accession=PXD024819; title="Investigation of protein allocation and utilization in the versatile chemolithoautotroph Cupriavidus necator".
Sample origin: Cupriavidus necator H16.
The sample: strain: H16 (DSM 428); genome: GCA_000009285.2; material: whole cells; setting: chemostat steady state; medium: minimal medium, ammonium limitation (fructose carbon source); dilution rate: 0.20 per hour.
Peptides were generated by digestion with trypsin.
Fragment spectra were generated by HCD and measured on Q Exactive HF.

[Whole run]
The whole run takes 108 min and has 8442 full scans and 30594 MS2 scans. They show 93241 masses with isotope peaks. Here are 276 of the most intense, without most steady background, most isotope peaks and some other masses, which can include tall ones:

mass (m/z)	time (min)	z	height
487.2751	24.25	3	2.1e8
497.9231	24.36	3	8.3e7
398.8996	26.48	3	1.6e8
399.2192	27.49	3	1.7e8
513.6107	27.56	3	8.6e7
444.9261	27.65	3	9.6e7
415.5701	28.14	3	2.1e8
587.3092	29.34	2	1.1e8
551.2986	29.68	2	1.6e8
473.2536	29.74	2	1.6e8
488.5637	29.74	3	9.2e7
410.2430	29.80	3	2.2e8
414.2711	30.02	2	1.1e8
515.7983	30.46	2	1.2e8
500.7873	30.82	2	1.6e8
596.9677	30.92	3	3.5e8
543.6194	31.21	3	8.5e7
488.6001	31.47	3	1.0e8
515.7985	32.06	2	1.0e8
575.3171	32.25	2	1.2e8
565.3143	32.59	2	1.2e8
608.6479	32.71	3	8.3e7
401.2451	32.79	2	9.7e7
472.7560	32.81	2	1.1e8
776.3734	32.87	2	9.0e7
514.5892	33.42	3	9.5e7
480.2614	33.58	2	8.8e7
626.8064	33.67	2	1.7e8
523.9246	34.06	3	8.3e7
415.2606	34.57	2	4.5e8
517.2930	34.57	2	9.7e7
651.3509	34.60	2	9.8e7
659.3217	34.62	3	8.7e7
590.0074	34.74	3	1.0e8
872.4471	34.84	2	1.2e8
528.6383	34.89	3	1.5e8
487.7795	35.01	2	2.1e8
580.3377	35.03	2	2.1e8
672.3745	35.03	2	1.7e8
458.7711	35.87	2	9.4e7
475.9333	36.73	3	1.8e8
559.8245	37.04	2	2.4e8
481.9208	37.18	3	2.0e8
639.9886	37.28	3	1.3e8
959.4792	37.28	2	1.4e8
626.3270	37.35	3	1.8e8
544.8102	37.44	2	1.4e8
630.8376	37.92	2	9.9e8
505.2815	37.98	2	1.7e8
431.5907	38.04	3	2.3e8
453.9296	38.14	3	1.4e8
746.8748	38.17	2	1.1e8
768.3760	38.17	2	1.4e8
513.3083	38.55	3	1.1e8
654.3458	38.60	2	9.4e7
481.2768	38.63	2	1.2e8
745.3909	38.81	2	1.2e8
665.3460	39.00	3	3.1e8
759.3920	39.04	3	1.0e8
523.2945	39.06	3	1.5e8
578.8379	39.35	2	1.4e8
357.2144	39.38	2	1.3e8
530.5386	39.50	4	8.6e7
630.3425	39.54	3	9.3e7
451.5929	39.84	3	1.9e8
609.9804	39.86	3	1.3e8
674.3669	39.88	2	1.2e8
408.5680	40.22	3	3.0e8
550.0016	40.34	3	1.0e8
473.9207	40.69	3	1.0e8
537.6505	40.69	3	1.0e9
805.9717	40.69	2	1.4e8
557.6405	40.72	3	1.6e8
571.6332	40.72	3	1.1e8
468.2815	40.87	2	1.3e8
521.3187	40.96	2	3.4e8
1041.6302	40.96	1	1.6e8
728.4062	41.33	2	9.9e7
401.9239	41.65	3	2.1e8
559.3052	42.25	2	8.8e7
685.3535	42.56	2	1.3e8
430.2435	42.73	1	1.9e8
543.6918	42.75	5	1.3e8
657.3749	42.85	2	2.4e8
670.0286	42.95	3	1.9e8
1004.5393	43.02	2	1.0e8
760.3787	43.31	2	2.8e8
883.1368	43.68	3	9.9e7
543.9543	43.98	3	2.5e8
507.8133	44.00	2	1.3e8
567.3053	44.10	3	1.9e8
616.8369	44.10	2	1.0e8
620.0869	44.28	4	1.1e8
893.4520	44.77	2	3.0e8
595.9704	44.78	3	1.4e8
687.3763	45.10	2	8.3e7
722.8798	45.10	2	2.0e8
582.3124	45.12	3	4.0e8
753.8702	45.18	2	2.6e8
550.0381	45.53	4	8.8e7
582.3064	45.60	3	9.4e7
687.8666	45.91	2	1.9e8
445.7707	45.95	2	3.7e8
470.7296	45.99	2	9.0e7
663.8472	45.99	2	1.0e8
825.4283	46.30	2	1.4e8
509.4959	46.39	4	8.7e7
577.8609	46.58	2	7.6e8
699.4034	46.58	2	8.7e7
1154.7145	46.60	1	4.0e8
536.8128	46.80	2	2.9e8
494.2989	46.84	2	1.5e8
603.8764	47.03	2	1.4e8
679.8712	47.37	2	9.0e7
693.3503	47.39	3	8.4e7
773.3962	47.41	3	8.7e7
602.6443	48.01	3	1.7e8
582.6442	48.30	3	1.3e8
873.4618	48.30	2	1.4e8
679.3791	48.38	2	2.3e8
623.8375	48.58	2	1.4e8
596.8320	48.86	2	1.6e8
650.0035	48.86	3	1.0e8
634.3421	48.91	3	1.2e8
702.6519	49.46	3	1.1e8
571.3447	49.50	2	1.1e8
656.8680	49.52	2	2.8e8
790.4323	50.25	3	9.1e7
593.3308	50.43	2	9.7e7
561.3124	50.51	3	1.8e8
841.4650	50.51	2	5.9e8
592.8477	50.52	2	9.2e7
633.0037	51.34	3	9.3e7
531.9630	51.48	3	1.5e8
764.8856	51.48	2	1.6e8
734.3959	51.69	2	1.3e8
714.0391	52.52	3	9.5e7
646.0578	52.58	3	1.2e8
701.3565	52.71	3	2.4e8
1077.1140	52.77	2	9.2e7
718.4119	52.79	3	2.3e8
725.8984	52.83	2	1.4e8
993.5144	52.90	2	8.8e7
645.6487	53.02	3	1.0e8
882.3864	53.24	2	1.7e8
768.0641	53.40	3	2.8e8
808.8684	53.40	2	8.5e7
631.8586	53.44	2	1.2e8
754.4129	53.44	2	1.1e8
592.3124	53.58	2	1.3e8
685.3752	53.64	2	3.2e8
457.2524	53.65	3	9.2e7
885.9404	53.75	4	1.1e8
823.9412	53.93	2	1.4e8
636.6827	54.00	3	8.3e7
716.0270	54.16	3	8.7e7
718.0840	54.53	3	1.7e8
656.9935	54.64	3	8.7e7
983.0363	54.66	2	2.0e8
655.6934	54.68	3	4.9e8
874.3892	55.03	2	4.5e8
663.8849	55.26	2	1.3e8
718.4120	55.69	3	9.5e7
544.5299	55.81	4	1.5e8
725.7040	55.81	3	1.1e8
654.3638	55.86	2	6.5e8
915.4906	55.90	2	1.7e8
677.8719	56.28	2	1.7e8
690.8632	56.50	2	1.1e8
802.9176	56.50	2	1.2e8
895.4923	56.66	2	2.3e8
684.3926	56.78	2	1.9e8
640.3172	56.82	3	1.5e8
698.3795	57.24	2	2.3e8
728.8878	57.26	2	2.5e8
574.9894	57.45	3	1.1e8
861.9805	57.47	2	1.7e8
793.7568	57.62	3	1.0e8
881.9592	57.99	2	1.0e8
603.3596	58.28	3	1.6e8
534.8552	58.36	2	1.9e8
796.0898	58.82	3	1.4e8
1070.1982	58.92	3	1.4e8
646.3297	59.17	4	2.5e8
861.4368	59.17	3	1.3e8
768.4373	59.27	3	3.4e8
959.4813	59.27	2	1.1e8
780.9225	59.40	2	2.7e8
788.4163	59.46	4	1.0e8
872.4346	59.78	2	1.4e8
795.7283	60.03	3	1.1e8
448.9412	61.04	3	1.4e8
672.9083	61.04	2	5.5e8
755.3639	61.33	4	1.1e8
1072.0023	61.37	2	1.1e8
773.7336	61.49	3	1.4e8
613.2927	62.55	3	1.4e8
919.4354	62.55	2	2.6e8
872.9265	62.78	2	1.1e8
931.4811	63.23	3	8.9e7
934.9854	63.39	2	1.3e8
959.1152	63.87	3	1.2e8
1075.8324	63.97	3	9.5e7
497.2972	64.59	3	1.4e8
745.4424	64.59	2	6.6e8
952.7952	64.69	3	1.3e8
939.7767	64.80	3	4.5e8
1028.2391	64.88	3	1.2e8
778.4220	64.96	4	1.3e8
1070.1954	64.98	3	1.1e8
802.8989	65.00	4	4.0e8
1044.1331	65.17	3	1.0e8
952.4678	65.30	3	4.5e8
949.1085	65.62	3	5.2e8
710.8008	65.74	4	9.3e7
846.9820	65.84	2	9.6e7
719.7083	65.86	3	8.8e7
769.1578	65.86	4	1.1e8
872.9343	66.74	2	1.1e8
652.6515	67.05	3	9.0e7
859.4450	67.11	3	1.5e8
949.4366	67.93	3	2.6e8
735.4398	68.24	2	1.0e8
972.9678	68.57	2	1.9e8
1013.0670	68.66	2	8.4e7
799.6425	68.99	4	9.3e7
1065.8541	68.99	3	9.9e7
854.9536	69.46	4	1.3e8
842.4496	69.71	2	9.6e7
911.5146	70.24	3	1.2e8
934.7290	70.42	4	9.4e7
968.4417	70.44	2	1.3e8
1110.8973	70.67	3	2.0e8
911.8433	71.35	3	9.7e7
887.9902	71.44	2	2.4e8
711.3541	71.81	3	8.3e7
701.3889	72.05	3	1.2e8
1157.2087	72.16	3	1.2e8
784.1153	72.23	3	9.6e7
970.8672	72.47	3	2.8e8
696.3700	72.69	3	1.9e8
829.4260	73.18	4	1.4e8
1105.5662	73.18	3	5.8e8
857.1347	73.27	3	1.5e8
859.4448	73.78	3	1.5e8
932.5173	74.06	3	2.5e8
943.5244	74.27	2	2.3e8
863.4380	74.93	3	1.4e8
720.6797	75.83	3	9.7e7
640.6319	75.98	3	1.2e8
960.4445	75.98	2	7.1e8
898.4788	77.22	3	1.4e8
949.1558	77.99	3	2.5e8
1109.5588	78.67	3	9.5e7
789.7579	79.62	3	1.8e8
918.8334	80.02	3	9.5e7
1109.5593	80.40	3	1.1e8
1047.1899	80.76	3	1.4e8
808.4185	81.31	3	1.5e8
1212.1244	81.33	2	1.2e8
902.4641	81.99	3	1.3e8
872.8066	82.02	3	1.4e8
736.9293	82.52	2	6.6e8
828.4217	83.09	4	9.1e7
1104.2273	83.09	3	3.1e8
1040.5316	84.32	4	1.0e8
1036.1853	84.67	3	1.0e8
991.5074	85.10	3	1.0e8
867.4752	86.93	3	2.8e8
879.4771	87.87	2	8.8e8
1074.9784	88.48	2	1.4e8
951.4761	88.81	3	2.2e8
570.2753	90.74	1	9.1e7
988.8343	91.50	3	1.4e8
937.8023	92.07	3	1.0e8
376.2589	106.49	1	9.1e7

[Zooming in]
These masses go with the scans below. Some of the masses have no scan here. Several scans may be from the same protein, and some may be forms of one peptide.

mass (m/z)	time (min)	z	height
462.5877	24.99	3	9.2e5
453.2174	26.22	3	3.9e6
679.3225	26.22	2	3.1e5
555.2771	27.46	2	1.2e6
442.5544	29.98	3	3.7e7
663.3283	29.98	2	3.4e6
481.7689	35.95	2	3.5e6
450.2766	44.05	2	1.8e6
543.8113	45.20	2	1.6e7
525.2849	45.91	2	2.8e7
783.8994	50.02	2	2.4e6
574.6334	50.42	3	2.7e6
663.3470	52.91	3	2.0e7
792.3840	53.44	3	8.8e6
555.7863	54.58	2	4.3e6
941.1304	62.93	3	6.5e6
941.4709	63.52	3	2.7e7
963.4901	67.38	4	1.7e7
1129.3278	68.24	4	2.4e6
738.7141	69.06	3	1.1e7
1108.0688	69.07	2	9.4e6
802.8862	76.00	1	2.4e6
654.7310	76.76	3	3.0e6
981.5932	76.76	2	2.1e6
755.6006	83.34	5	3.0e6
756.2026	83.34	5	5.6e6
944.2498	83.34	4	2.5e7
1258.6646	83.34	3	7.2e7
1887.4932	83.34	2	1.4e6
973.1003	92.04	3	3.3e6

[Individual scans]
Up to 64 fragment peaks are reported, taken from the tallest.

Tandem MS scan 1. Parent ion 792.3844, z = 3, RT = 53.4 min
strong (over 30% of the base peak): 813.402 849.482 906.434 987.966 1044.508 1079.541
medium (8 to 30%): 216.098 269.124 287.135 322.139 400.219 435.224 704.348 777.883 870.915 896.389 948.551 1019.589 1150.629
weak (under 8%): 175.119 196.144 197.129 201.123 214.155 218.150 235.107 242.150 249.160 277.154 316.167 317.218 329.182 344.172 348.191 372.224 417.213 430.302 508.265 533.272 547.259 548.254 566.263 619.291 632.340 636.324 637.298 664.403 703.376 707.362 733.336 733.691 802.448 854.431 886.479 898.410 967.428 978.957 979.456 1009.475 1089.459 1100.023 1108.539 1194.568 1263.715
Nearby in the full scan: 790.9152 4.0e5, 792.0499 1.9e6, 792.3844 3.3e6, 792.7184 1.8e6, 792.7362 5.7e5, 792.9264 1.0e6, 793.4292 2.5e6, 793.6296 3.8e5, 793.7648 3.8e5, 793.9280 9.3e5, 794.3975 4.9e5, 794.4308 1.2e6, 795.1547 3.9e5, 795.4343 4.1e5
Fragment assignments: 175.119 y1, 214.155 QI-CO internal, 216.098 SQ internal, 235.107 YA internal, 242.150 QI internal, 249.160 IY-CO internal, 269.124 b3-H2O, 277.154 IY internal, 287.135 b3, 329.182 SQI internal, 344.172 y2-NH3, 348.191 IYA internal, 372.224 a4, 400.219 b4, 508.265 y3, 636.324 y4, 704.348 y11(2+), 707.362 y5, 777.883 y12(2+), 813.402 y13(2+), 854.431 y6, 870.915 y14(2+), 906.434 y15(2+), 978.957 y16-H2O(2+), 979.456 y16-NH3(2+), 987.966 y16(2+), 1044.508 y17(2+), 1079.541 y8, 1100.023 y18-NH3(2+), 1108.539 y18(2+), 1194.568 y9
Proposed sequence: ASQIYADAFGRDPQFAQFWR selected as M+1
P(correct): 0.99
Runners-up: -

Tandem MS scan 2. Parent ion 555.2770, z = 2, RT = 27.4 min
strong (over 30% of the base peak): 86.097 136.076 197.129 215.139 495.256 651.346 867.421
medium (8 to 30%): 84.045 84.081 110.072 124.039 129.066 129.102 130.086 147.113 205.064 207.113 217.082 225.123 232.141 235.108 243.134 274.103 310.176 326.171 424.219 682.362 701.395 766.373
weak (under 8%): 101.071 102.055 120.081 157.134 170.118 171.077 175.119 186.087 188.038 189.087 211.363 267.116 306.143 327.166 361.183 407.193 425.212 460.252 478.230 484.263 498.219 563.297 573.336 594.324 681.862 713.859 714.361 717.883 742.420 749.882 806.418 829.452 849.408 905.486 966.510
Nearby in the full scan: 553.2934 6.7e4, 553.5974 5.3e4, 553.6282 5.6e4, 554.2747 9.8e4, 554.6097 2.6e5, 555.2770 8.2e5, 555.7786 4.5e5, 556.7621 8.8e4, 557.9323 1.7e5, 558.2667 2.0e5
Fragment assignments: 84.045 immonium E-H2O, 84.081 immonium K-NH3, 86.097 immonium L/I, 102.055 a1, 129.102 y1-H2O, 130.086 y1-NH3, 136.076 immonium Y, 147.113 y1, 186.087 AN internal, 189.087 TD-CO internal, 215.139 a2, 217.082 TD internal, 225.123 b2-H2O, 243.134 b2, 274.103 TDG internal, 310.176 y2, 407.193 y3-NH3, 424.219 y3, 425.212 y8-H2O(2+), 478.230 y4-NH3, 495.256 y4, 498.219 b5-H2O, 594.324 y5, 651.346 y6, 766.373 y7, 849.408 y8-H2O, 867.421 y8
Proposed sequence: EITDGVANYK
P(correct): 0.99
Runners-up: -

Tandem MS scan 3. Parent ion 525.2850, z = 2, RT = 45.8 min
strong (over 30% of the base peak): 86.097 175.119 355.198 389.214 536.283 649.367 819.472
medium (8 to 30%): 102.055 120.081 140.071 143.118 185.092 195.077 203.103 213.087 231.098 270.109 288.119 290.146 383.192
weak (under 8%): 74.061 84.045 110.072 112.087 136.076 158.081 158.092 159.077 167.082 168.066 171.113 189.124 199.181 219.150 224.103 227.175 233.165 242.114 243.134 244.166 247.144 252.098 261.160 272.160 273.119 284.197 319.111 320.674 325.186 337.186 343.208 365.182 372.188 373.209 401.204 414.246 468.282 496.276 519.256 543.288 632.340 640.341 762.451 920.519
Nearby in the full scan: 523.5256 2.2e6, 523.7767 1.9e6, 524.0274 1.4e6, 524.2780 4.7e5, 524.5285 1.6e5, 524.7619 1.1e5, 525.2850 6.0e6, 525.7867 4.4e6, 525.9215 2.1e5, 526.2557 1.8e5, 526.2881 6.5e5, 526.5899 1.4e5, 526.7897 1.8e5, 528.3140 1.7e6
Fragment assignments: 74.061 immonium T, 84.045 immonium E-H2O, 86.097 immonium L/I, 102.055 a1, 112.087 immonium R-NH3, 120.081 immonium F, 143.118 GL-CO internal, 158.092 y1-NH3, 159.077 TG internal, 171.113 GL internal, 175.119 y1, 199.181 LL-CO internal, 203.103 a2, 213.087 b2-H2O, 219.150 FV-CO internal, 227.175 LL internal, 231.098 b2, 233.165 LF-CO internal, 247.144 FV internal, 261.160 LF internal, 270.109 b3-H2O, 272.160 TGL internal, 273.119 y2-NH3, 284.197 GLL internal, 288.119 b3, 290.146 y2, 325.186 y5(2+), 372.188 y3-NH3, 373.209 a4, 383.192 b4-H2O, 389.214 y3, 401.204 b4, 496.276 b5-H2O, 519.256 y4-NH3, 536.283 y4, 632.340 y5-NH3, 649.367 y5, 762.451 y6, 819.472 y7, 920.519 y8
Proposed sequence: ETGLLFVDR
P(correct): 0.99
Runners-up: -

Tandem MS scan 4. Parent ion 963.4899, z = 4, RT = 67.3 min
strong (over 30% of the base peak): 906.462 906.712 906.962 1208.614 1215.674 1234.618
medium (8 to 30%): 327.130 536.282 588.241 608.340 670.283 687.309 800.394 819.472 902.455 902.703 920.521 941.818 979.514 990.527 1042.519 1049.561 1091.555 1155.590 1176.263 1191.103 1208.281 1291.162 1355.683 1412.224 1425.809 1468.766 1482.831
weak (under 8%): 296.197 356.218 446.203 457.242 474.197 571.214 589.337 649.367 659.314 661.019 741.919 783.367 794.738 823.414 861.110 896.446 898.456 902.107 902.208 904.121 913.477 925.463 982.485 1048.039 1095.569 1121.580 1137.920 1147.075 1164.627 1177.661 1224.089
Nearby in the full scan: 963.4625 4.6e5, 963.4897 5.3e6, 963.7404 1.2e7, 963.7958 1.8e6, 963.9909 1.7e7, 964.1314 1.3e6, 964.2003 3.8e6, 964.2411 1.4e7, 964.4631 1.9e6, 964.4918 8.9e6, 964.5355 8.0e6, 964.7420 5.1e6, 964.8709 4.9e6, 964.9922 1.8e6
Relative to scan 3, the neutral mass is about 2801.38 Da heavier. The peaks in common include that scan's y4, y5, y7 and y8.
Fragment assignments: 327.130 PND internal, 356.218 IIE internal, 474.197 PNDF internal, 536.282 y4, 588.241 PNDFN internal, 589.337 y10(2+), 649.367 y5, 687.309 PNDFNV internal, 819.472 y7, 823.414 y22(3+), 861.110 y23(3+), 904.121 y24(3+), 906.462 y32(4+), 906.712 y32(4+)+i, 906.962 y32(4+)+2i, 920.521 y8, 941.818 y25(3+), 979.514 y26(3+), 990.527 y17(2+), 1048.039 y18(2+), 1049.561 y9, 1091.555 y19(2+), 1137.920 y30(3+), 1147.075 y20-NH3(2+), 1155.590 y20(2+), 1177.661 y10, 1191.103 y21(2+), 1208.281 y32(3+), 1208.614 y32(3+)+i, 1234.618 y22(2+), 1291.162 y23(2+), 1355.683 y24(2+), 1412.224 y25(2+), 1468.766 y26(2+)
Proposed sequence: DIPNDFNVIIEISAQSDPVKYEADKETGLLFVDR
P(correct): 0.99
Runners-up: -

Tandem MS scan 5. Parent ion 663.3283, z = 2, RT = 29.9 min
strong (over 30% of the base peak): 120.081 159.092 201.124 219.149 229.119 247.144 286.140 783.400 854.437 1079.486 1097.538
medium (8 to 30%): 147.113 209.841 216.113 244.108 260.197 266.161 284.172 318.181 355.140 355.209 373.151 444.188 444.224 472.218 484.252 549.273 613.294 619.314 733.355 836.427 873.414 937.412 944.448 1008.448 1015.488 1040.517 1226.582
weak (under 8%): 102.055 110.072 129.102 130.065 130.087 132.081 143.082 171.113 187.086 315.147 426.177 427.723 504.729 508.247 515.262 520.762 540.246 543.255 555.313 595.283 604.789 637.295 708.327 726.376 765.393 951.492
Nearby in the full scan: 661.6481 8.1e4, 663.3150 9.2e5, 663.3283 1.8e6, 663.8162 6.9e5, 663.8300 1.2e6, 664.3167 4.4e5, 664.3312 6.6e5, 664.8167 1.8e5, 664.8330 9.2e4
Fragment assignments: 102.055 immonium E, 110.072 immonium H, 129.102 y1-H2O, 130.087 y1-NH3, 147.113 y1, 159.092 immonium W, 171.113 GI internal, 201.124 a2, 216.113 GW-CO internal, 229.119 b2, 244.108 GW internal, 266.161 y2-H2O, 284.172 y2, 286.140 b3, 315.147 GWA internal, 355.140 EGW-H2O internal, 355.209 y3, 373.151 EGW internal, 427.723 y8(2+), 444.188 EGWA internal, 444.224 a4, 472.218 b4, 484.252 y4, 515.262 a5, 520.762 y9(2+), 543.255 b5, 549.273 y10(2+), 595.283 y5-H2O, 604.789 y11-H2O(2+), 613.294 y5, 726.376 y6, 765.393 y7-H2O, 783.400 y7, 836.427 y8-H2O, 854.437 y8, 1040.517 y9, 1097.538 y10, 1226.582 y11
Proposed sequence: VEGWAGIEEAHK
P(correct): 0.99
Runners-up: -
Probable co-eluting peptide: FVAAGM(+15.99)NPM(+15.99)DLK (2+, m/z 663.31): 247.144 b2, 260.197 y2, 318.181 b3, 619.314 y5, 733.355 y6, 937.412 y8, 1008.448 y9, 1079.486 y10

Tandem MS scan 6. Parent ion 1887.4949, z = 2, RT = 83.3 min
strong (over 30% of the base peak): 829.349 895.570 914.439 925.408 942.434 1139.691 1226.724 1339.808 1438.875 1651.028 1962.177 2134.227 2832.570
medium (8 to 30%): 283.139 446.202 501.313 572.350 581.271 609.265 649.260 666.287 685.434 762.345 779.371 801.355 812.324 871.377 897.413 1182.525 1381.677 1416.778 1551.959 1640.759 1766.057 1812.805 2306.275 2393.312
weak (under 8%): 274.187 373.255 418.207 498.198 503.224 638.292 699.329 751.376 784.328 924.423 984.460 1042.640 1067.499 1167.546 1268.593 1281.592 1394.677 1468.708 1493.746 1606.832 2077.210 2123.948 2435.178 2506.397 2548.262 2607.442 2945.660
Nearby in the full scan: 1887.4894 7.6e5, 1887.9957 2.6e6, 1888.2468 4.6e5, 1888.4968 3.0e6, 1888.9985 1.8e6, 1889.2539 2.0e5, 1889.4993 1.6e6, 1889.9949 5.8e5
Fragment assignments: 274.187 y2, 283.139 PAN internal, 373.255 y3, 418.207 a4, 446.202 b4, 498.198 NYGY internal, 501.313 y5, 503.224 PANYG internal, 572.350 y6, 581.271 a5, 609.265 b5, 638.292 a6, 649.260 b6-NH3, 666.287 b6, 685.434 y7, 801.355 a7, 812.324 b7-NH3, 829.349 b7, 895.570 y9, 914.439 a8, 924.423 b8-H2O, 925.408 b8-NH3, 942.434 b8, 1042.640 y10, 1139.691 y11, 1167.546 b10, 1226.724 y12, 1268.593 b11, 1339.808 y13, 1381.677 b12, 1416.778 y28(2+), 1438.875 y14, 1468.708 b13, 1551.959 y15, 1640.759 b15, 1651.028 y16, 1766.057 y17, 1812.805 b17, 1962.177 y19, 2077.210 y20, 2123.948 b20, 2134.227 y21, 2306.275 y23, 2393.312 y24, 2435.178 b23, 2506.397 y25, 2548.262 b24, 2607.442 y26, 2832.570 y28
Proposed sequence: YPANYGYIPQTLSGDGDPVDVLVLSPFPILAGAVVR
P(correct): 0.99
Runners-up: -

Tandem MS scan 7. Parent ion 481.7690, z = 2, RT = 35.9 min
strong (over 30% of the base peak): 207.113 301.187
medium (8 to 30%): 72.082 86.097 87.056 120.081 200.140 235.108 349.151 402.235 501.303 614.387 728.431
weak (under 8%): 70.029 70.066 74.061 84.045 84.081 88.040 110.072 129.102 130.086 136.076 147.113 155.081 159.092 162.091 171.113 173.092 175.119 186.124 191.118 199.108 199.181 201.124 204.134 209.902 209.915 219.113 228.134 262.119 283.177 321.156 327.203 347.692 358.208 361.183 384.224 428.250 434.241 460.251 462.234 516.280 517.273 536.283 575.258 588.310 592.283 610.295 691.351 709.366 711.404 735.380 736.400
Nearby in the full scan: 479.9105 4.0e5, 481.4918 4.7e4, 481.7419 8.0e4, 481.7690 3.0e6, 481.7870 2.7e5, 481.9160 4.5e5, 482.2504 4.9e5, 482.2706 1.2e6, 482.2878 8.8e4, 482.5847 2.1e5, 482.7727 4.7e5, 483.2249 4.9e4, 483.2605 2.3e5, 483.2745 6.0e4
Fragment assignments: 70.066 immonium P, 72.082 immonium V, 74.061 immonium T, 84.081 immonium K-NH3, 86.097 immonium L/I, 87.056 immonium N, 120.081 immonium F, 129.102 y1-H2O, 130.086 y1-NH3, 147.113 y1, 155.081 PG internal, 171.113 TP-CO internal, 186.124 y2-H2O, 199.108 TP internal, 200.140 NL-CO internal, 201.124 VT internal, 204.134 y2, 207.113 a2, 228.134 NL internal, 235.108 b2, 262.119 FN internal, 283.177 y3-H2O, 301.187 y3, 321.156 a3, 327.203 NLV internal, 349.151 b3, 384.224 y4-H2O, 402.235 y4, 428.250 NLVT internal, 434.241 a4, 462.234 b4, 501.303 y5, 614.387 y6, 711.404 y7-NH3, 728.431 y7
Proposed sequence: SFNLVTPGK
P(correct): 0.99
Runners-up: -

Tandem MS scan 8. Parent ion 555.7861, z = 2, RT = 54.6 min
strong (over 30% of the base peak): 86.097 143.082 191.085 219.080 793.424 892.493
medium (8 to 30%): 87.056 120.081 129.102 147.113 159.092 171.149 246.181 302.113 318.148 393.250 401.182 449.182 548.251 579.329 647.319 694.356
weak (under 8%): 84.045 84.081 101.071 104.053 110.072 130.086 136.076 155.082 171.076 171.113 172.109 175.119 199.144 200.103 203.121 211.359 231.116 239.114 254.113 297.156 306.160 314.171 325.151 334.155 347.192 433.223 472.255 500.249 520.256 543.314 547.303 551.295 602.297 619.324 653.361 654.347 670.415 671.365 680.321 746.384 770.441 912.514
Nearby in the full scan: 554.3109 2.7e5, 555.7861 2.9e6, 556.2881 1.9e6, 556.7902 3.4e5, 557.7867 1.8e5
Fragment assignments: 84.081 immonium K-NH3, 104.053 immonium M, 120.081 immonium F, 129.102 y1-H2O, 130.086 y1-NH3, 147.113 y1, 159.092 immonium W, 171.149 VV-CO internal, 191.085 a2, 199.144 VV internal, 203.121 MV-CO internal, 219.080 b2, 231.116 MV internal, 246.181 y2, 302.113 DW internal, 306.160 WF-CO internal, 314.171 VVD internal, 318.148 b3, 334.155 WF internal, 393.250 y3, 401.182 VDW internal, 433.223 WFV internal, 449.182 DWF internal, 500.249 VVDW internal, 548.251 VDWF internal, 579.329 y4, 694.356 y5, 793.424 y6, 892.493 y7
Proposed sequence: SMVVDWFVK
P(correct): 0.99
Runners-up: -

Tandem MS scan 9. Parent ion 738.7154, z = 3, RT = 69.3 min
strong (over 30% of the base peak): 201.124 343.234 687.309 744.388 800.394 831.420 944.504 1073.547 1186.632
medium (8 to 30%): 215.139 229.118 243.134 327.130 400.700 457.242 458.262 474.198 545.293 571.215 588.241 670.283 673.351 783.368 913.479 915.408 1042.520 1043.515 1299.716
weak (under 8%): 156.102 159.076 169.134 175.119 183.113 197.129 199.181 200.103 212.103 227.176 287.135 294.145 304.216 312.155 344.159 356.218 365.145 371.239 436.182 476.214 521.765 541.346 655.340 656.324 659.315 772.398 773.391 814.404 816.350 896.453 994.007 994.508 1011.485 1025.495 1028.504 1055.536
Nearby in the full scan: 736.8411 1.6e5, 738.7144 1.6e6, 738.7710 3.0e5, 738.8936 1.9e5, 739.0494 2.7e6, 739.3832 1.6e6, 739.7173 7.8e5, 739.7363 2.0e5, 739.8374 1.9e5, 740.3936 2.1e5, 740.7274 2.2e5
Fragment assignments: 159.076 SA internal, 169.134 PV-CO internal, 197.129 PV internal, 199.181 II-CO internal, 200.103 AQ internal, 201.124 a2, 212.103 PN internal, 215.139 IE-CO internal, 227.176 II internal, 229.118 b2, 243.134 IE internal, 287.135 SAQ internal, 312.155 DPV internal, 327.130 PND internal, 343.234 y3, 356.218 IIE internal, 458.262 y4, 474.198 PNDF internal, 476.214 DFNV internal, 545.293 y5, 588.241 PNDFN internal, 655.340 y6-H2O, 656.324 y6-NH3, 673.351 y6, 687.309 PNDFNV internal, 744.388 y7, 816.350 b7, 831.420 y8, 944.504 y9, 1011.485 b9-NH3, 1028.504 b9, 1055.536 y10-H2O, 1073.547 y10, 1186.632 y11, 1299.716 y12
Proposed sequence: DIPNDFNVIIEISAQSDPVK
P(correct): 0.99
Runners-up: -

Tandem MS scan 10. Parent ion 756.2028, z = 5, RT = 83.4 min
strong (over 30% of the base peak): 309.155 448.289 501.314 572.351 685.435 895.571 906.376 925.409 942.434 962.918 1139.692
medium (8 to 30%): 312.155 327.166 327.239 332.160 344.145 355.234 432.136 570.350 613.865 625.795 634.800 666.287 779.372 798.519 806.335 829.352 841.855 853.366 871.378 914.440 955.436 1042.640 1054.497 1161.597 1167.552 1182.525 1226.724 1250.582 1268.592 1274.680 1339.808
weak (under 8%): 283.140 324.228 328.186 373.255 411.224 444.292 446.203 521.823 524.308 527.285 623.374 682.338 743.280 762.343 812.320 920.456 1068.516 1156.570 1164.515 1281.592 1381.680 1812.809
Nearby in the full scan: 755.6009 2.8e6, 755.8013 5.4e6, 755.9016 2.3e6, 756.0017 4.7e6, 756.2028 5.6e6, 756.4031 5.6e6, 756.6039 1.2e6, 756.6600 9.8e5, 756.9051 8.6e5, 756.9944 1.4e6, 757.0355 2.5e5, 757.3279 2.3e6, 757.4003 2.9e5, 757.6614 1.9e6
Fragment assignments: 283.140 PAN internal, 309.155 PQT-H2O internal, 312.155 DPV internal, 324.228 PIL internal, 327.166 PQT internal, 328.186 DVL internal, 332.160 b3, 355.234 ILAG internal, 373.255 y3, 411.224 PVDV internal, 444.292 y4, 446.203 b4, 448.289 y9(2+), 501.314 y5, 521.823 y10(2+), 524.308 PVDVL internal, 527.285 PQTLS internal, 570.350 y11(2+), 572.351 y6, 613.865 y12(2+), 623.374 PVDVLV internal, 666.287 b6, 685.435 y7, 798.519 y8, 812.320 b7-NH3, 829.352 b7, 895.571 y9, 914.440 a8, 925.409 b8-NH3, 942.434 b8, 1042.640 y10, 1139.692 y11, 1167.552 b10, 1226.724 y12, 1250.582 b11-H2O, 1268.592 b11, 1339.808 y13, 1381.680 b12, 1812.809 b17
Proposed sequence: YPANYGYIPQTLSGDGDPVDVLVLSPFPILAGAVVR selected as M+3
P(correct): 0.99
Runners-up: -

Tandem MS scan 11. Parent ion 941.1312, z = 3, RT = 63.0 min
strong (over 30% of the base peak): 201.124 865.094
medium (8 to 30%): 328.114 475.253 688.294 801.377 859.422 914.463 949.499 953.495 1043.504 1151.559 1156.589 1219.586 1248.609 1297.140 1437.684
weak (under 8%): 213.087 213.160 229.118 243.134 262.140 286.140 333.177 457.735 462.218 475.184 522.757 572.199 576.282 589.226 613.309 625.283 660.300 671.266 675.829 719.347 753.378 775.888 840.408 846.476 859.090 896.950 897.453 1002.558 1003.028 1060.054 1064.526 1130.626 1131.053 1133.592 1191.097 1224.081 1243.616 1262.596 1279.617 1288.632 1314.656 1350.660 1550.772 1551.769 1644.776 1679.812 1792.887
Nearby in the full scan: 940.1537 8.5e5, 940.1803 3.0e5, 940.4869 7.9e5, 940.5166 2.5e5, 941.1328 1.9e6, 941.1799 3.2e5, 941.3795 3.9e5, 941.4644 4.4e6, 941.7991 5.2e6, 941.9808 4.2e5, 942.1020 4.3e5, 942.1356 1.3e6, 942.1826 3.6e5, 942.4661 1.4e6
Fragment assignments: 201.124 a2, 213.087 PN(+0.98) internal, 213.160 VI internal, 229.118 b2, 243.134 IE internal, 262.140 y2, 328.114 PN(+0.98)D internal, 333.177 y3, 462.218 y4, 475.184 PN(+0.98)DF internal, 475.253 y8(2+), 576.282 y10(2+), 589.226 PN(+0.98)DFN internal, 625.283 y5, 675.829 y12(2+), 688.294 PN(+0.98)DFNV internal, 719.347 y13(2+), 753.378 y6, 775.888 y14(2+), 840.408 y15(2+), 865.094 y23(3+), 896.950 y16(2+), 897.453 y16(2+)+i, 949.499 y8, 953.495 y17(2+), 1003.028 y18(2+), 1060.054 y19(2+), 1064.526 y9, 1133.592 y20(2+), 1151.559 y10, 1191.097 y21(2+), 1248.609 y22(2+), 1262.596 y11-NH3, 1279.617 y11, 1288.632 y23-NH3(2+), 1297.140 y23(2+), 1350.660 y12, 1437.684 y13, 1550.772 y14, 1551.769 y14+i, 1679.812 y15, 1792.887 y16
Proposed sequence: DIPN(+0.98)DFNVIIEISAQSDPVKYEADK
P(correct): 0.90
Runners-up: -

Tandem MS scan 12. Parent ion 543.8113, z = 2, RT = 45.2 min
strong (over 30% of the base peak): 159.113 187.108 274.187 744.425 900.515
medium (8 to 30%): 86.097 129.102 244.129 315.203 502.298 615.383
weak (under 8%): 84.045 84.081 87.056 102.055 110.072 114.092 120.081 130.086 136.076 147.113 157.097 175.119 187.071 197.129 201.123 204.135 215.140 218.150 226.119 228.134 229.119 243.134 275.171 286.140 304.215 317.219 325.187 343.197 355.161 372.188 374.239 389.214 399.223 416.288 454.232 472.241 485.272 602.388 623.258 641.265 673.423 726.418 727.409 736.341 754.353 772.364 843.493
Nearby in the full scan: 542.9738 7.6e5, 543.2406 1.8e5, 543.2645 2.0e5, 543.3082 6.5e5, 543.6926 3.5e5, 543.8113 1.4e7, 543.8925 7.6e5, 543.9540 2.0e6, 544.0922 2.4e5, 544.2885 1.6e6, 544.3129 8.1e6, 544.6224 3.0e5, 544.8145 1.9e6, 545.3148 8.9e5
Fragment assignments: 84.045 immonium E-H2O, 86.097 immonium L/I, 102.055 immonium E, 129.102 VG-CO internal, 157.097 VG internal, 159.113 a2, 175.119 y1, 187.108 b2, 201.123 VE-CO internal, 215.140 EI-CO internal, 226.119 b3-H2O, 229.119 VE internal, 243.134 EI internal, 244.129 b3, 274.187 y2, 286.140 GVE internal, 315.203 a4, 325.187 b4-H2O, 343.197 b4, 372.188 y3-NH3, 389.214 y3, 399.223 GVEI internal, 454.232 b5-H2O, 472.241 b5, 485.272 y4-NH3, 502.298 y4, 615.383 y5, 726.418 y6-H2O, 744.425 y6, 843.493 y7, 900.515 y8
Proposed sequence: SVGVEILDVR
P(correct): 0.99
Runners-up: -

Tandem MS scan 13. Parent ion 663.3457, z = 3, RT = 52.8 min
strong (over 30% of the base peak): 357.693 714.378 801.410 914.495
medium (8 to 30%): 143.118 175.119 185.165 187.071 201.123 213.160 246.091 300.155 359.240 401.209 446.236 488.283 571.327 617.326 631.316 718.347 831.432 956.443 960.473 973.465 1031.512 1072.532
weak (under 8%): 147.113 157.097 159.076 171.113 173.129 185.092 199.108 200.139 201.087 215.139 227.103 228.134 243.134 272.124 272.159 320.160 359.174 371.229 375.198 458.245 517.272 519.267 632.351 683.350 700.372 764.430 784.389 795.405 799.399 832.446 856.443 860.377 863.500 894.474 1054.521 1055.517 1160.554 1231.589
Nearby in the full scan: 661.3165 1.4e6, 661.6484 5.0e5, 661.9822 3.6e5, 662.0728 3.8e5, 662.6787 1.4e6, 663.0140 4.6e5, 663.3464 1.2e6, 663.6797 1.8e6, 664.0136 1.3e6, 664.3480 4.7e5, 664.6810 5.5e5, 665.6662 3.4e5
Fragment assignments: no assignments
Proposed sequence: unassigned
Part of the spectrum fits: LVMNIETDGVISPEEAIR (3+, m/z 662.68): 175.119 y1, 213.160 b2, 359.240 y3, 458.245 b4, 488.283 y4, 571.327 b5, 617.326 y5, 700.372 b6, 714.378 y6, 801.410 y7, 914.495 y8, 973.465 b9, 1072.532 b10

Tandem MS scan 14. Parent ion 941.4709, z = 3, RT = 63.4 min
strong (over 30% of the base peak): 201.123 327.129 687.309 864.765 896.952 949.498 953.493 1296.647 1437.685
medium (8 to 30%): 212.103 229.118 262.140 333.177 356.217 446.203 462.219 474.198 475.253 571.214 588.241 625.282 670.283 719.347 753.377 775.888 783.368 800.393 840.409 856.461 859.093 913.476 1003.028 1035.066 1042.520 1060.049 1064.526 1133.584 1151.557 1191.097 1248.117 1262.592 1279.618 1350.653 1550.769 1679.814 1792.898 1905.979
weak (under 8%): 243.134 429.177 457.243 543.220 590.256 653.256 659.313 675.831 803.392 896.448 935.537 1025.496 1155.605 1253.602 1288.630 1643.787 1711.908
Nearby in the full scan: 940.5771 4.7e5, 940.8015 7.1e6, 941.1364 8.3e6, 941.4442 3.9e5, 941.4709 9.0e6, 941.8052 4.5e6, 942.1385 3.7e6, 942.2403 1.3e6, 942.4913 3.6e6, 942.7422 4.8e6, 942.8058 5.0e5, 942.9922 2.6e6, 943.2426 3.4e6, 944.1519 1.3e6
Fragment assignments: 201.123 a2, 212.103 PN internal, 229.118 b2, 243.134 IE internal, 262.140 y2, 327.129 PND internal, 333.177 y3, 356.217 IIE internal, 462.219 y4, 474.198 PNDF internal, 475.253 y8(2+), 588.241 PNDFN internal, 625.282 y5, 675.831 y12(2+), 687.309 PNDFNV internal, 719.347 y13(2+), 753.377 y6, 775.888 y14(2+), 840.409 y15(2+), 864.765 y23(3+), 896.952 y16(2+), 949.498 y8, 953.493 y17(2+), 1003.028 y18(2+), 1060.049 y19(2+), 1064.526 y9, 1133.584 y20(2+), 1151.557 y10, 1191.097 y21(2+), 1248.117 y22(2+), 1253.602 b11-NH3, 1262.592 y11-NH3, 1279.618 y11, 1296.647 y23(2+), 1350.653 y12, 1437.685 y13, 1550.769 y14, 1679.814 y15, 1792.898 y16, 1905.979 y17
Proposed sequence: DIPNDFNVIIEISAQSDPVKYEADK selected as M+2
P(correct): 0.99
Runners-up: -

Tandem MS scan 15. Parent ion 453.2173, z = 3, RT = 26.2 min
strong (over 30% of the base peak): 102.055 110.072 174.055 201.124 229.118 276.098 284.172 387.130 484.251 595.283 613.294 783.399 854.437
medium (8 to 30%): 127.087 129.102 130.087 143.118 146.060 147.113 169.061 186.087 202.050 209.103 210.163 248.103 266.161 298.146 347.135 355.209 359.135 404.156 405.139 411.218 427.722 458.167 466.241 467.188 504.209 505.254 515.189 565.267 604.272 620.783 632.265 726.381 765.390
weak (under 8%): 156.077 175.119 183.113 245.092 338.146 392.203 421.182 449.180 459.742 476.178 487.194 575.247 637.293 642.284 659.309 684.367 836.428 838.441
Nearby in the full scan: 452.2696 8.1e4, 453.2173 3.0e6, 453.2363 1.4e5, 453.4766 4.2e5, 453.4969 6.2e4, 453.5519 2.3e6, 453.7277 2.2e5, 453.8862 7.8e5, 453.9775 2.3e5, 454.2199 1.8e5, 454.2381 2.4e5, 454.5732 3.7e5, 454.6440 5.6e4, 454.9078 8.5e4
Compared with scan 5, the neutral mass is about 31.99 Da heavier. Shared peaks include that scan's y2, y3, y4, y5, y6, y7, y8 and y8(2+). Shifted by that mass, divided by the ion's charge: scan 5's b4 to 504.209, b5 to 575.247, y10(2+) to 565.267.
Fragment assignments: 102.055 immonium E, 110.072 immonium H, 129.102 y1-H2O, 130.087 y1-NH3, 147.113 y1, 201.124 a2, 209.103 AH internal, 229.118 b2, 248.103 GW(+31.99)-CO internal, 266.161 y2-H2O, 276.098 GW(+31.99) internal, 284.172 y2, 298.146 y5-H2O(2+), 338.146 EAH internal, 347.135 GW(+31.99)A internal, 355.209 y3, 387.130 EGW(+31.99)-H2O internal, 392.203 y7(2+), 404.156 GW(+31.99)AG internal, 405.139 EGW(+31.99) internal, 427.722 y8(2+), 466.241 y4-H2O, 467.188 EEAH internal, 476.178 EGW(+31.99)A internal, 484.251 y4, 504.209 b4, 565.267 y10(2+), 575.247 b5, 595.283 y5-H2O, 604.272 a6, 613.294 y5, 620.783 y11-H2O(2+), 632.265 b6, 726.381 y6, 765.390 y7-H2O, 783.399 y7, 836.428 y8-H2O, 854.437 y8
Proposed sequence: VEGW(+31.99)AGIEEAHK
P(correct): 0.90
Runners-up: -

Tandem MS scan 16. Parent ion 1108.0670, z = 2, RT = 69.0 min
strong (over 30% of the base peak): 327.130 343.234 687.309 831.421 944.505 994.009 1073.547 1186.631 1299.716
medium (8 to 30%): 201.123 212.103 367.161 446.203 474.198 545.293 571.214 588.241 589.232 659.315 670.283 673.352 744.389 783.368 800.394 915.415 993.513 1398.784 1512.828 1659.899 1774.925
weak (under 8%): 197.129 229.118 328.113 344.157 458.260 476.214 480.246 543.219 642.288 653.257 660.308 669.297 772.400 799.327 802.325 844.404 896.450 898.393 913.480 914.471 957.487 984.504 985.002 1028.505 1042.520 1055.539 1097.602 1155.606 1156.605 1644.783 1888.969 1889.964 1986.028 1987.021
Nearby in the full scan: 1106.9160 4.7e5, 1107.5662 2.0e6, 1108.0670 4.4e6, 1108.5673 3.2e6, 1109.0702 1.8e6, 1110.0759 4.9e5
Fragment assignments: 197.129 PV internal, 201.123 a2, 212.103 PN internal, 229.118 b2, 327.130 PND internal, 343.234 y3, 458.260 y4, 474.198 PNDF internal, 476.214 DFNV internal, 545.293 y5, 588.241 PNDFN internal, 673.352 y6, 687.309 PNDFNV internal, 744.389 y7, 799.327 b7-NH3, 831.421 y8, 898.393 b8-NH3, 915.415 b8, 944.505 y9, 984.504 y18-H2O(2+), 985.002 y18-NH3(2+), 993.513 y18(2+), 994.009 y18(2+)+i, 1028.505 b9, 1055.539 y10-H2O, 1073.547 y10, 1186.631 y11, 1299.716 y12, 1398.784 y13, 1512.828 y14, 1659.899 y15, 1774.925 y16, 1888.969 y17, 1889.964 y17+i, 1986.028 y18, 1987.021 y18+i
Proposed sequence: DIPNDFNVIIEISAQSDPVK selected as M+1
P(correct): 0.99
Runners-up: -

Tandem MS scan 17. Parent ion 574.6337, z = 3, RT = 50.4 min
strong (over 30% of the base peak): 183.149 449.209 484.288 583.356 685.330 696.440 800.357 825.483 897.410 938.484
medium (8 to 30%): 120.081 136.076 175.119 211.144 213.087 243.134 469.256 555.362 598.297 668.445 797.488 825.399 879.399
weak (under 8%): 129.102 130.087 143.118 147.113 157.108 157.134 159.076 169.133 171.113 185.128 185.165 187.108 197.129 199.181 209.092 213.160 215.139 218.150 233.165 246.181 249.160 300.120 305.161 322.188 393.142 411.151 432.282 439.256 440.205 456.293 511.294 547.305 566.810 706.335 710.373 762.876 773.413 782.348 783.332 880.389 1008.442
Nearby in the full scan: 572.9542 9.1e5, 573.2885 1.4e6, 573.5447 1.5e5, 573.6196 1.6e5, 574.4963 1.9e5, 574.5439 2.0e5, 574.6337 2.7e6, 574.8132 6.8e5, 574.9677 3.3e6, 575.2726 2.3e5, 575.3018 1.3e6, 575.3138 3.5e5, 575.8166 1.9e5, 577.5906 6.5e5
Fragment assignments: 120.081 immonium F, 157.108 y1-H2O, 175.119 y1, 185.165 VL-CO internal, 213.087 PN(+0.98) internal, 213.160 VL internal, 215.139 LE-CO internal, 243.134 LE internal, 300.120 PN(+0.98)S internal, 305.161 y2-NH3, 322.188 y2, 439.256 VLEP internal, 440.205 y7-H2O(2+), 449.209 y7(2+), 456.293 a4, 469.256 y3, 484.288 b4, 555.362 a5, 583.356 b5, 598.297 y4, 668.445 a6, 685.330 y5, 696.440 b6, 782.348 y6-H2O, 783.332 y6-NH3, 797.488 a7, 800.357 y6, 825.483 b7, 879.399 y7-H2O, 880.389 y7-NH3, 897.410 y7, 1008.442 y8-H2O
Proposed sequence: RDVLVLEPN(+0.98)SEFFR
P(correct): 0.99
Runners-up: -

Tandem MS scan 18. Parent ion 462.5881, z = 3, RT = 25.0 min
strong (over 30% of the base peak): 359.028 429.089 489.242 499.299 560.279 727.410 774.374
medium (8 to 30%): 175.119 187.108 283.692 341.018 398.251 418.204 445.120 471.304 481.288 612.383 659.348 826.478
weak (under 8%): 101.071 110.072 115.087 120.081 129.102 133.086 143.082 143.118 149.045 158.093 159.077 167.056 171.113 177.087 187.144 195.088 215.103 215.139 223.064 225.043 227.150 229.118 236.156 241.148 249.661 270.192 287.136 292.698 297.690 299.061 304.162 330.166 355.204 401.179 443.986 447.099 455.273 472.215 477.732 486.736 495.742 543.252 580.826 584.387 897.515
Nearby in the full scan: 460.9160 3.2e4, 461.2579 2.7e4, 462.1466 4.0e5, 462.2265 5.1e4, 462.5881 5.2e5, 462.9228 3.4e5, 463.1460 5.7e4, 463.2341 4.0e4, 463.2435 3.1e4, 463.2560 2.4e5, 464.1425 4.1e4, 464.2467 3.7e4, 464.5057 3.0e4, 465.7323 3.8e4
Fragment assignments: 101.071 immonium Q, 115.087 AA-CO internal, 143.082 AA internal, 143.118 VA-CO internal, 158.093 y1-NH3, 171.113 VA internal, 175.119 y1, 187.108 DV-CO internal, 187.144 TI-CO internal, 215.103 DV internal, 215.139 TI internal, 229.118 ID internal, 241.148 b4-H2O(2+), 270.192 b2, 287.136 y2-NH3, 297.690 b5-H2O(2+), 304.162 y2, 330.166 TID internal, 355.204 b6-H2O(2+), 398.251 b3, 401.179 y3-NH3, 418.204 y3, 471.304 a4, 472.215 y4-NH3, 481.288 b4-H2O, 489.242 y4, 499.299 b4, 543.252 y5-NH3, 560.279 y5, 584.387 a5, 612.383 b5, 659.348 y6, 727.410 b6, 774.374 y7, 826.478 b7, 897.515 b8
Proposed sequence: RLQTIDVAANER
P(correct): 0.99
Runners-up: -

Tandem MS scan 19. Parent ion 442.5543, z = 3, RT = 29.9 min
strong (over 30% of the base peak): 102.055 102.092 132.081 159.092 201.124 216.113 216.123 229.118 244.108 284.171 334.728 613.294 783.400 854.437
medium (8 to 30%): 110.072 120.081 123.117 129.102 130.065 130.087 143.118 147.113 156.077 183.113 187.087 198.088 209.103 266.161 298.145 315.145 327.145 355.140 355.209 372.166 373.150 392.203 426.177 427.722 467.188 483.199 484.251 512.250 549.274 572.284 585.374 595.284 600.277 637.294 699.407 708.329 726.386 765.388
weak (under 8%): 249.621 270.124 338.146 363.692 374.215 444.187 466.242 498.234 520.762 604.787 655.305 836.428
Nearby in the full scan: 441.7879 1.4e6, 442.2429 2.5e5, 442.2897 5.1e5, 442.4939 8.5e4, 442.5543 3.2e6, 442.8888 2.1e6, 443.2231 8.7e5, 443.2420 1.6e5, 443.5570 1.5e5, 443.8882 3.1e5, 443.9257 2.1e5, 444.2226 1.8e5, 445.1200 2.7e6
The same neutral mass as scan 5, in a different charge state and at about the same time. Recurring here: scan 5's y3, y4, y5, y7, y8, y8(2+), y9(2+) and y10(2+).
Fragment assignments: 102.055 immonium E, 110.072 immonium H, 129.102 y1-H2O, 130.087 y1-NH3, 147.113 y1, 159.092 immonium W, 201.124 a2, 209.103 AH internal, 216.113 GW-CO internal, 229.118 b2, 244.108 GW internal, 266.161 y2-H2O, 284.171 y2, 298.145 y5-H2O(2+), 315.145 GWA internal, 338.146 EAH internal, 355.140 EGW-H2O internal, 355.209 y3, 363.692 y6(2+), 372.166 GWAG internal, 373.150 EGW internal, 392.203 y7(2+), 427.722 y8(2+), 444.187 EGWA internal, 466.242 y4-H2O, 467.188 EEAH internal, 484.251 y4, 512.250 y9-NH3(2+), 520.762 y9(2+), 549.274 y10(2+), 572.284 a6, 595.284 y5-H2O, 600.277 b6, 604.787 y11-H2O(2+), 613.294 y5, 765.388 y7-H2O, 783.400 y7, 836.428 y8-H2O, 854.437 y8
Proposed sequence: VEGWAGIEEAHK
P(correct): 0.99
Runners-up: -

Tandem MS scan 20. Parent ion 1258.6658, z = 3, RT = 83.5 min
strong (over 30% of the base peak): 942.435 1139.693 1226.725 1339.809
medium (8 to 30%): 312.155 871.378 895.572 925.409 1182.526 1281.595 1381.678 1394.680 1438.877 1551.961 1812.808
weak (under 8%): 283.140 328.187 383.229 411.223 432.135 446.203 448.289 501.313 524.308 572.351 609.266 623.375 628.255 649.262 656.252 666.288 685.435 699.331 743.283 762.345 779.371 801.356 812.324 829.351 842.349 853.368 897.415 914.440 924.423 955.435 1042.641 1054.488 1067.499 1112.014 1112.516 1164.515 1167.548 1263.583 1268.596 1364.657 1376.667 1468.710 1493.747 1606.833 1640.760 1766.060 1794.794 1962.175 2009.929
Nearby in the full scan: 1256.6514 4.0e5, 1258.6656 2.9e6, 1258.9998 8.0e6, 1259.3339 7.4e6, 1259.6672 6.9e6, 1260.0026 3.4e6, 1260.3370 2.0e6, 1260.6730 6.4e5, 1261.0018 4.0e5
The same neutral mass as scan 6, in a different charge state and at about the same time. The peaks in common include that scan's y10, y11, y12, y13, y14, y15, y17 and y19.
Fragment assignments: 283.140 PAN internal, 312.155 DPV internal, 328.187 DVL internal, 411.223 PVDV internal, 446.203 b4, 448.289 y9(2+), 501.313 y5, 524.308 PVDVL internal, 572.351 y6, 609.266 b5, 623.375 PVDVLV internal, 649.262 b6-NH3, 666.288 b6, 685.435 y7, 801.356 a7, 812.324 b7-NH3, 829.351 b7, 895.572 y9, 914.440 a8, 924.423 b8-H2O, 925.409 b8-NH3, 942.435 b8, 1042.641 y10, 1139.693 y11, 1167.548 b10, 1226.725 y12, 1268.596 b11, 1339.809 y13, 1364.657 b12-NH3, 1381.678 b12, 1438.877 y14, 1468.710 b13, 1551.961 y15, 1640.760 b15, 1766.060 y17, 1794.794 b17-H2O, 1812.808 b17, 1962.175 y19
Proposed sequence: YPANYGYIPQTLSGDGDPVDVLVLSPFPILAGAVVR
P(correct): 0.98
Runners-up: -

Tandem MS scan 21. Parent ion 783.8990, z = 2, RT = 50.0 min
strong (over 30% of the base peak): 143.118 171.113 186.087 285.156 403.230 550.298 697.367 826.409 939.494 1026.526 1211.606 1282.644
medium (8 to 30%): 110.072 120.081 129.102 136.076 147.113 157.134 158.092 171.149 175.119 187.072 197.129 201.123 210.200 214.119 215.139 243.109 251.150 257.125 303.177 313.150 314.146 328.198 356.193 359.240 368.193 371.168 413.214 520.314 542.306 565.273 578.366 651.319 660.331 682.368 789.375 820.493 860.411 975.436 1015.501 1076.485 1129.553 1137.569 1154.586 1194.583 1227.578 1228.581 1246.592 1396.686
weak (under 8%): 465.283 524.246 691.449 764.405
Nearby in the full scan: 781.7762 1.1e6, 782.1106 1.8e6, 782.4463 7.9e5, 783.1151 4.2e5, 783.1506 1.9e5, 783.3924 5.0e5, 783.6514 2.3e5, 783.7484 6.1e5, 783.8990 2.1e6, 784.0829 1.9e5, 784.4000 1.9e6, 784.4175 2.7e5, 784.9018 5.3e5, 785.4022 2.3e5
Fragment assignments: 120.081 immonium F, 143.118 a2, 158.092 NA-CO internal, 171.113 b2, 186.087 NA internal, 201.123 SI internal, 214.119 VN internal, 243.109 NAG internal, 257.125 AGQ internal, 285.156 b3, 328.198 a4, 356.193 b4, 371.168 NAGQ internal, 403.230 y3, 413.214 b5, 524.246 b6-NH3, 550.298 y4, 697.367 y5, 826.409 y6, 939.494 y7, 1026.526 y8, 1154.586 y9, 1194.583 y10-NH3, 1211.606 y10, 1282.644 y11, 1396.686 y12
Proposed sequence: AVNAGQSIEFFRVE
P(correct): 0.99
Runners-up: -
Probable co-eluting peptide: IHTLIIEPSVGLTDAEADDIAR (3+, m/z 783.75): 175.119 y1, 251.150 b2, 359.240 y3, 465.283 b4, 578.366 b5, 660.331 y6, 691.449 b6, 789.375 y7, 820.493 b7, 860.411 y8, 975.436 y9, 1076.485 y10, 1246.592 y12

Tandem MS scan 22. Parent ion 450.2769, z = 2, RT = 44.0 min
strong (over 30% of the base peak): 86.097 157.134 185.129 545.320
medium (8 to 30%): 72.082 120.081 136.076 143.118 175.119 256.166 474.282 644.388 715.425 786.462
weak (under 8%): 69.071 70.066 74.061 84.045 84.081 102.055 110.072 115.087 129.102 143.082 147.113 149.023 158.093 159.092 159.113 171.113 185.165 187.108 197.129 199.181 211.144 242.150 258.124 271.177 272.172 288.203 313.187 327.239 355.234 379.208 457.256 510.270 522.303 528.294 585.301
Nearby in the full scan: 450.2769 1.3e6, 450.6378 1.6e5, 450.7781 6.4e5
Fragment assignments: 72.082 immonium V, 86.097 immonium L/I, 115.087 AA-CO internal, 143.082 AA internal, 143.118 AV-CO internal, 157.134 a2, 158.093 y1-NH3, 159.092 immonium W, 171.113 AV internal, 175.119 y1, 185.129 b2, 242.150 AAV internal, 256.166 b3, 258.124 AW internal, 271.177 y2-NH3, 288.203 y2, 313.187 AAVA internal, 327.239 a4, 355.234 b4, 457.256 y3-NH3, 474.282 y3, 528.294 y4-NH3, 545.320 y4, 644.388 y5, 715.425 y6, 786.462 y7
Proposed sequence: LAAVAWIR
P(correct): 0.99
Runners-up: -

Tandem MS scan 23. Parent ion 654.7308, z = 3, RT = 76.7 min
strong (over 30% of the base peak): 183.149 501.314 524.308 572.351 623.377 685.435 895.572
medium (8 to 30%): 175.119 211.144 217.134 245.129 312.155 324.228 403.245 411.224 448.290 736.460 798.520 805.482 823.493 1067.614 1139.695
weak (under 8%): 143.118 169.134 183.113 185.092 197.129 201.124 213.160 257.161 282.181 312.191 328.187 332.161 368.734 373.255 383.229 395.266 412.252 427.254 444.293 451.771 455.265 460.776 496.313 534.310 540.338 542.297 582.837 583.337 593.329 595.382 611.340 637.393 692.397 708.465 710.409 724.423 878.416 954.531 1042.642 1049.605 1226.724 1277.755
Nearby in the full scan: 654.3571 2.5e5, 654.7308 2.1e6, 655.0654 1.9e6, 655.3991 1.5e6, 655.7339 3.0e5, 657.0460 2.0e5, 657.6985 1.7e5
Compared with scan 6, this peptide measures about 1811.80 Da lighter. Recurring here: scan 6's y3, y5, y6, y7, y9, y10, y11 and y12. Shifted by that mass: scan 6's b23 to 623.377 (b6 here), b24 to 736.460 (b7 here).
Fragment assignments: 169.134 a2, 175.119 y1, 183.113 LS-H2O internal, 183.149 PI-CO internal, 185.092 SP internal, 197.129 b2, 201.124 LS internal, 211.144 PI internal, 213.160 VL internal, 217.134 PF-CO internal, 245.129 PF internal, 257.161 y2-NH3, 312.155 b3, 324.228 PIL internal, 328.187 DVL internal, 332.161 SPF internal, 373.255 y3, 383.229 a4, 395.266 PILA internal, 411.224 b4, 427.254 VDVL internal, 444.293 y4, 448.290 y9(2+), 455.265 PFPI internal, 496.313 a5, 501.314 y5, 524.308 b5, 572.351 y6, 595.382 a6, 623.377 b6, 685.435 y7, 708.465 a7, 736.460 b7, 798.520 y8, 805.482 b8-H2O, 823.493 b8, 895.572 y9, 1042.642 y10, 1049.605 b10-H2O, 1067.614 b10, 1139.695 y11, 1226.724 y12, 1277.755 b12
Proposed sequence: PVDVLVLSPFPILAGAVVR
P(correct): 0.99
Runners-up: -

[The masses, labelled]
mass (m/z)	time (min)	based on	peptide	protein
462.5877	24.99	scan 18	RLQTIDVAANER	hflC1
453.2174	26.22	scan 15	VEGW(+31.99)AGIEEAHK	ppa
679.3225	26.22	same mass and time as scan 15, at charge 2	VEGW(+31.99)AGIEEAHK	ppa
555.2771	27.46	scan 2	EITDGVANYK	ppa
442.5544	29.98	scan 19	VEGWAGIEEAHK	ppa
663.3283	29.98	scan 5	VEGWAGIEEAHK	ppa
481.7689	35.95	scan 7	SFNLVTPGK	ppa
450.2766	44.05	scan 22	LAAVAWIR	Histone-like nucleoid-structuring protein (Q0K0P0)
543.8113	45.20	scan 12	SVGVEILDVR	hflC1
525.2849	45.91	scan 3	ETGLLFVDR	ppa
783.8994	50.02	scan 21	AVNAGQSIEFFRVE	Histone-like nucleoid-structuring protein (Q0K0P0)
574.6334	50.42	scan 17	RDVLVLEPN(+0.98)SEFFR	hflC1
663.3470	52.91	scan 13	unknown	-
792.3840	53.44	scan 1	ASQIYADAFGRDPQFAQFWR selected as M+1	hflC1
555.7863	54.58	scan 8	SMVVDWFVK	hflC1
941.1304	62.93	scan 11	DIPN(+0.98)DFNVIIEISAQSDPVKYEADK	ppa
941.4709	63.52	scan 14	DIPNDFNVIIEISAQSDPVKYEADK selected as M+2	ppa
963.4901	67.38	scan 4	DIPNDFNVIIEISAQSDPVKYEADKETGLLFVDR	ppa
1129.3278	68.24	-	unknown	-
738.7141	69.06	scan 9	DIPNDFNVIIEISAQSDPVK	ppa
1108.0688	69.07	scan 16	DIPNDFNVIIEISAQSDPVK selected as M+1	ppa
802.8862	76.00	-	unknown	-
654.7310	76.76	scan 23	PVDVLVLSPFPILAGAVVR	ppa
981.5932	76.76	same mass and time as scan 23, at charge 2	PVDVLVLSPFPILAGAVVR	ppa
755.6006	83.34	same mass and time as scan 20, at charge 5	YPANYGYIPQTLSGDGDPVDVLVLSPFPILAGAVVR	ppa
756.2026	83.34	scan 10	YPANYGYIPQTLSGDGDPVDVLVLSPFPILAGAVVR selected as M+3	ppa
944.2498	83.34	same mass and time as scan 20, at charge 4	YPANYGYIPQTLSGDGDPVDVLVLSPFPILAGAVVR	ppa
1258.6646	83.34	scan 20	YPANYGYIPQTLSGDGDPVDVLVLSPFPILAGAVVR	ppa
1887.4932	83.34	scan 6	YPANYGYIPQTLSGDGDPVDVLVLSPFPILAGAVVR	ppa
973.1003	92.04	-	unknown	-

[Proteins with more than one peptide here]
- Scans 1, 8, 12, 17 and 18: 5 peptides of Protein HflC (hflC1, Q0K970). These scans cover residues 65-76, 84-92, 158-167, 237-256 and 269-282 of its 302 residues.
- Scans 2, 3, 4, 5, 6, 7, 9, 10, 11, 14, 15, 16, 19, 20 and 23: 9 peptides of Inorganic pyrophosphatase (ppa, Q0KDM7). These scans cover residues 2-44, 52-87 and 153-174 of its 175 residues.
- Scans 21 and 22: 2 peptides of Histone-like nucleoid-structuring protein (H16_B1649, Q0K0P0). These scans cover residues 9-16 and 93-106 of its 106 residues.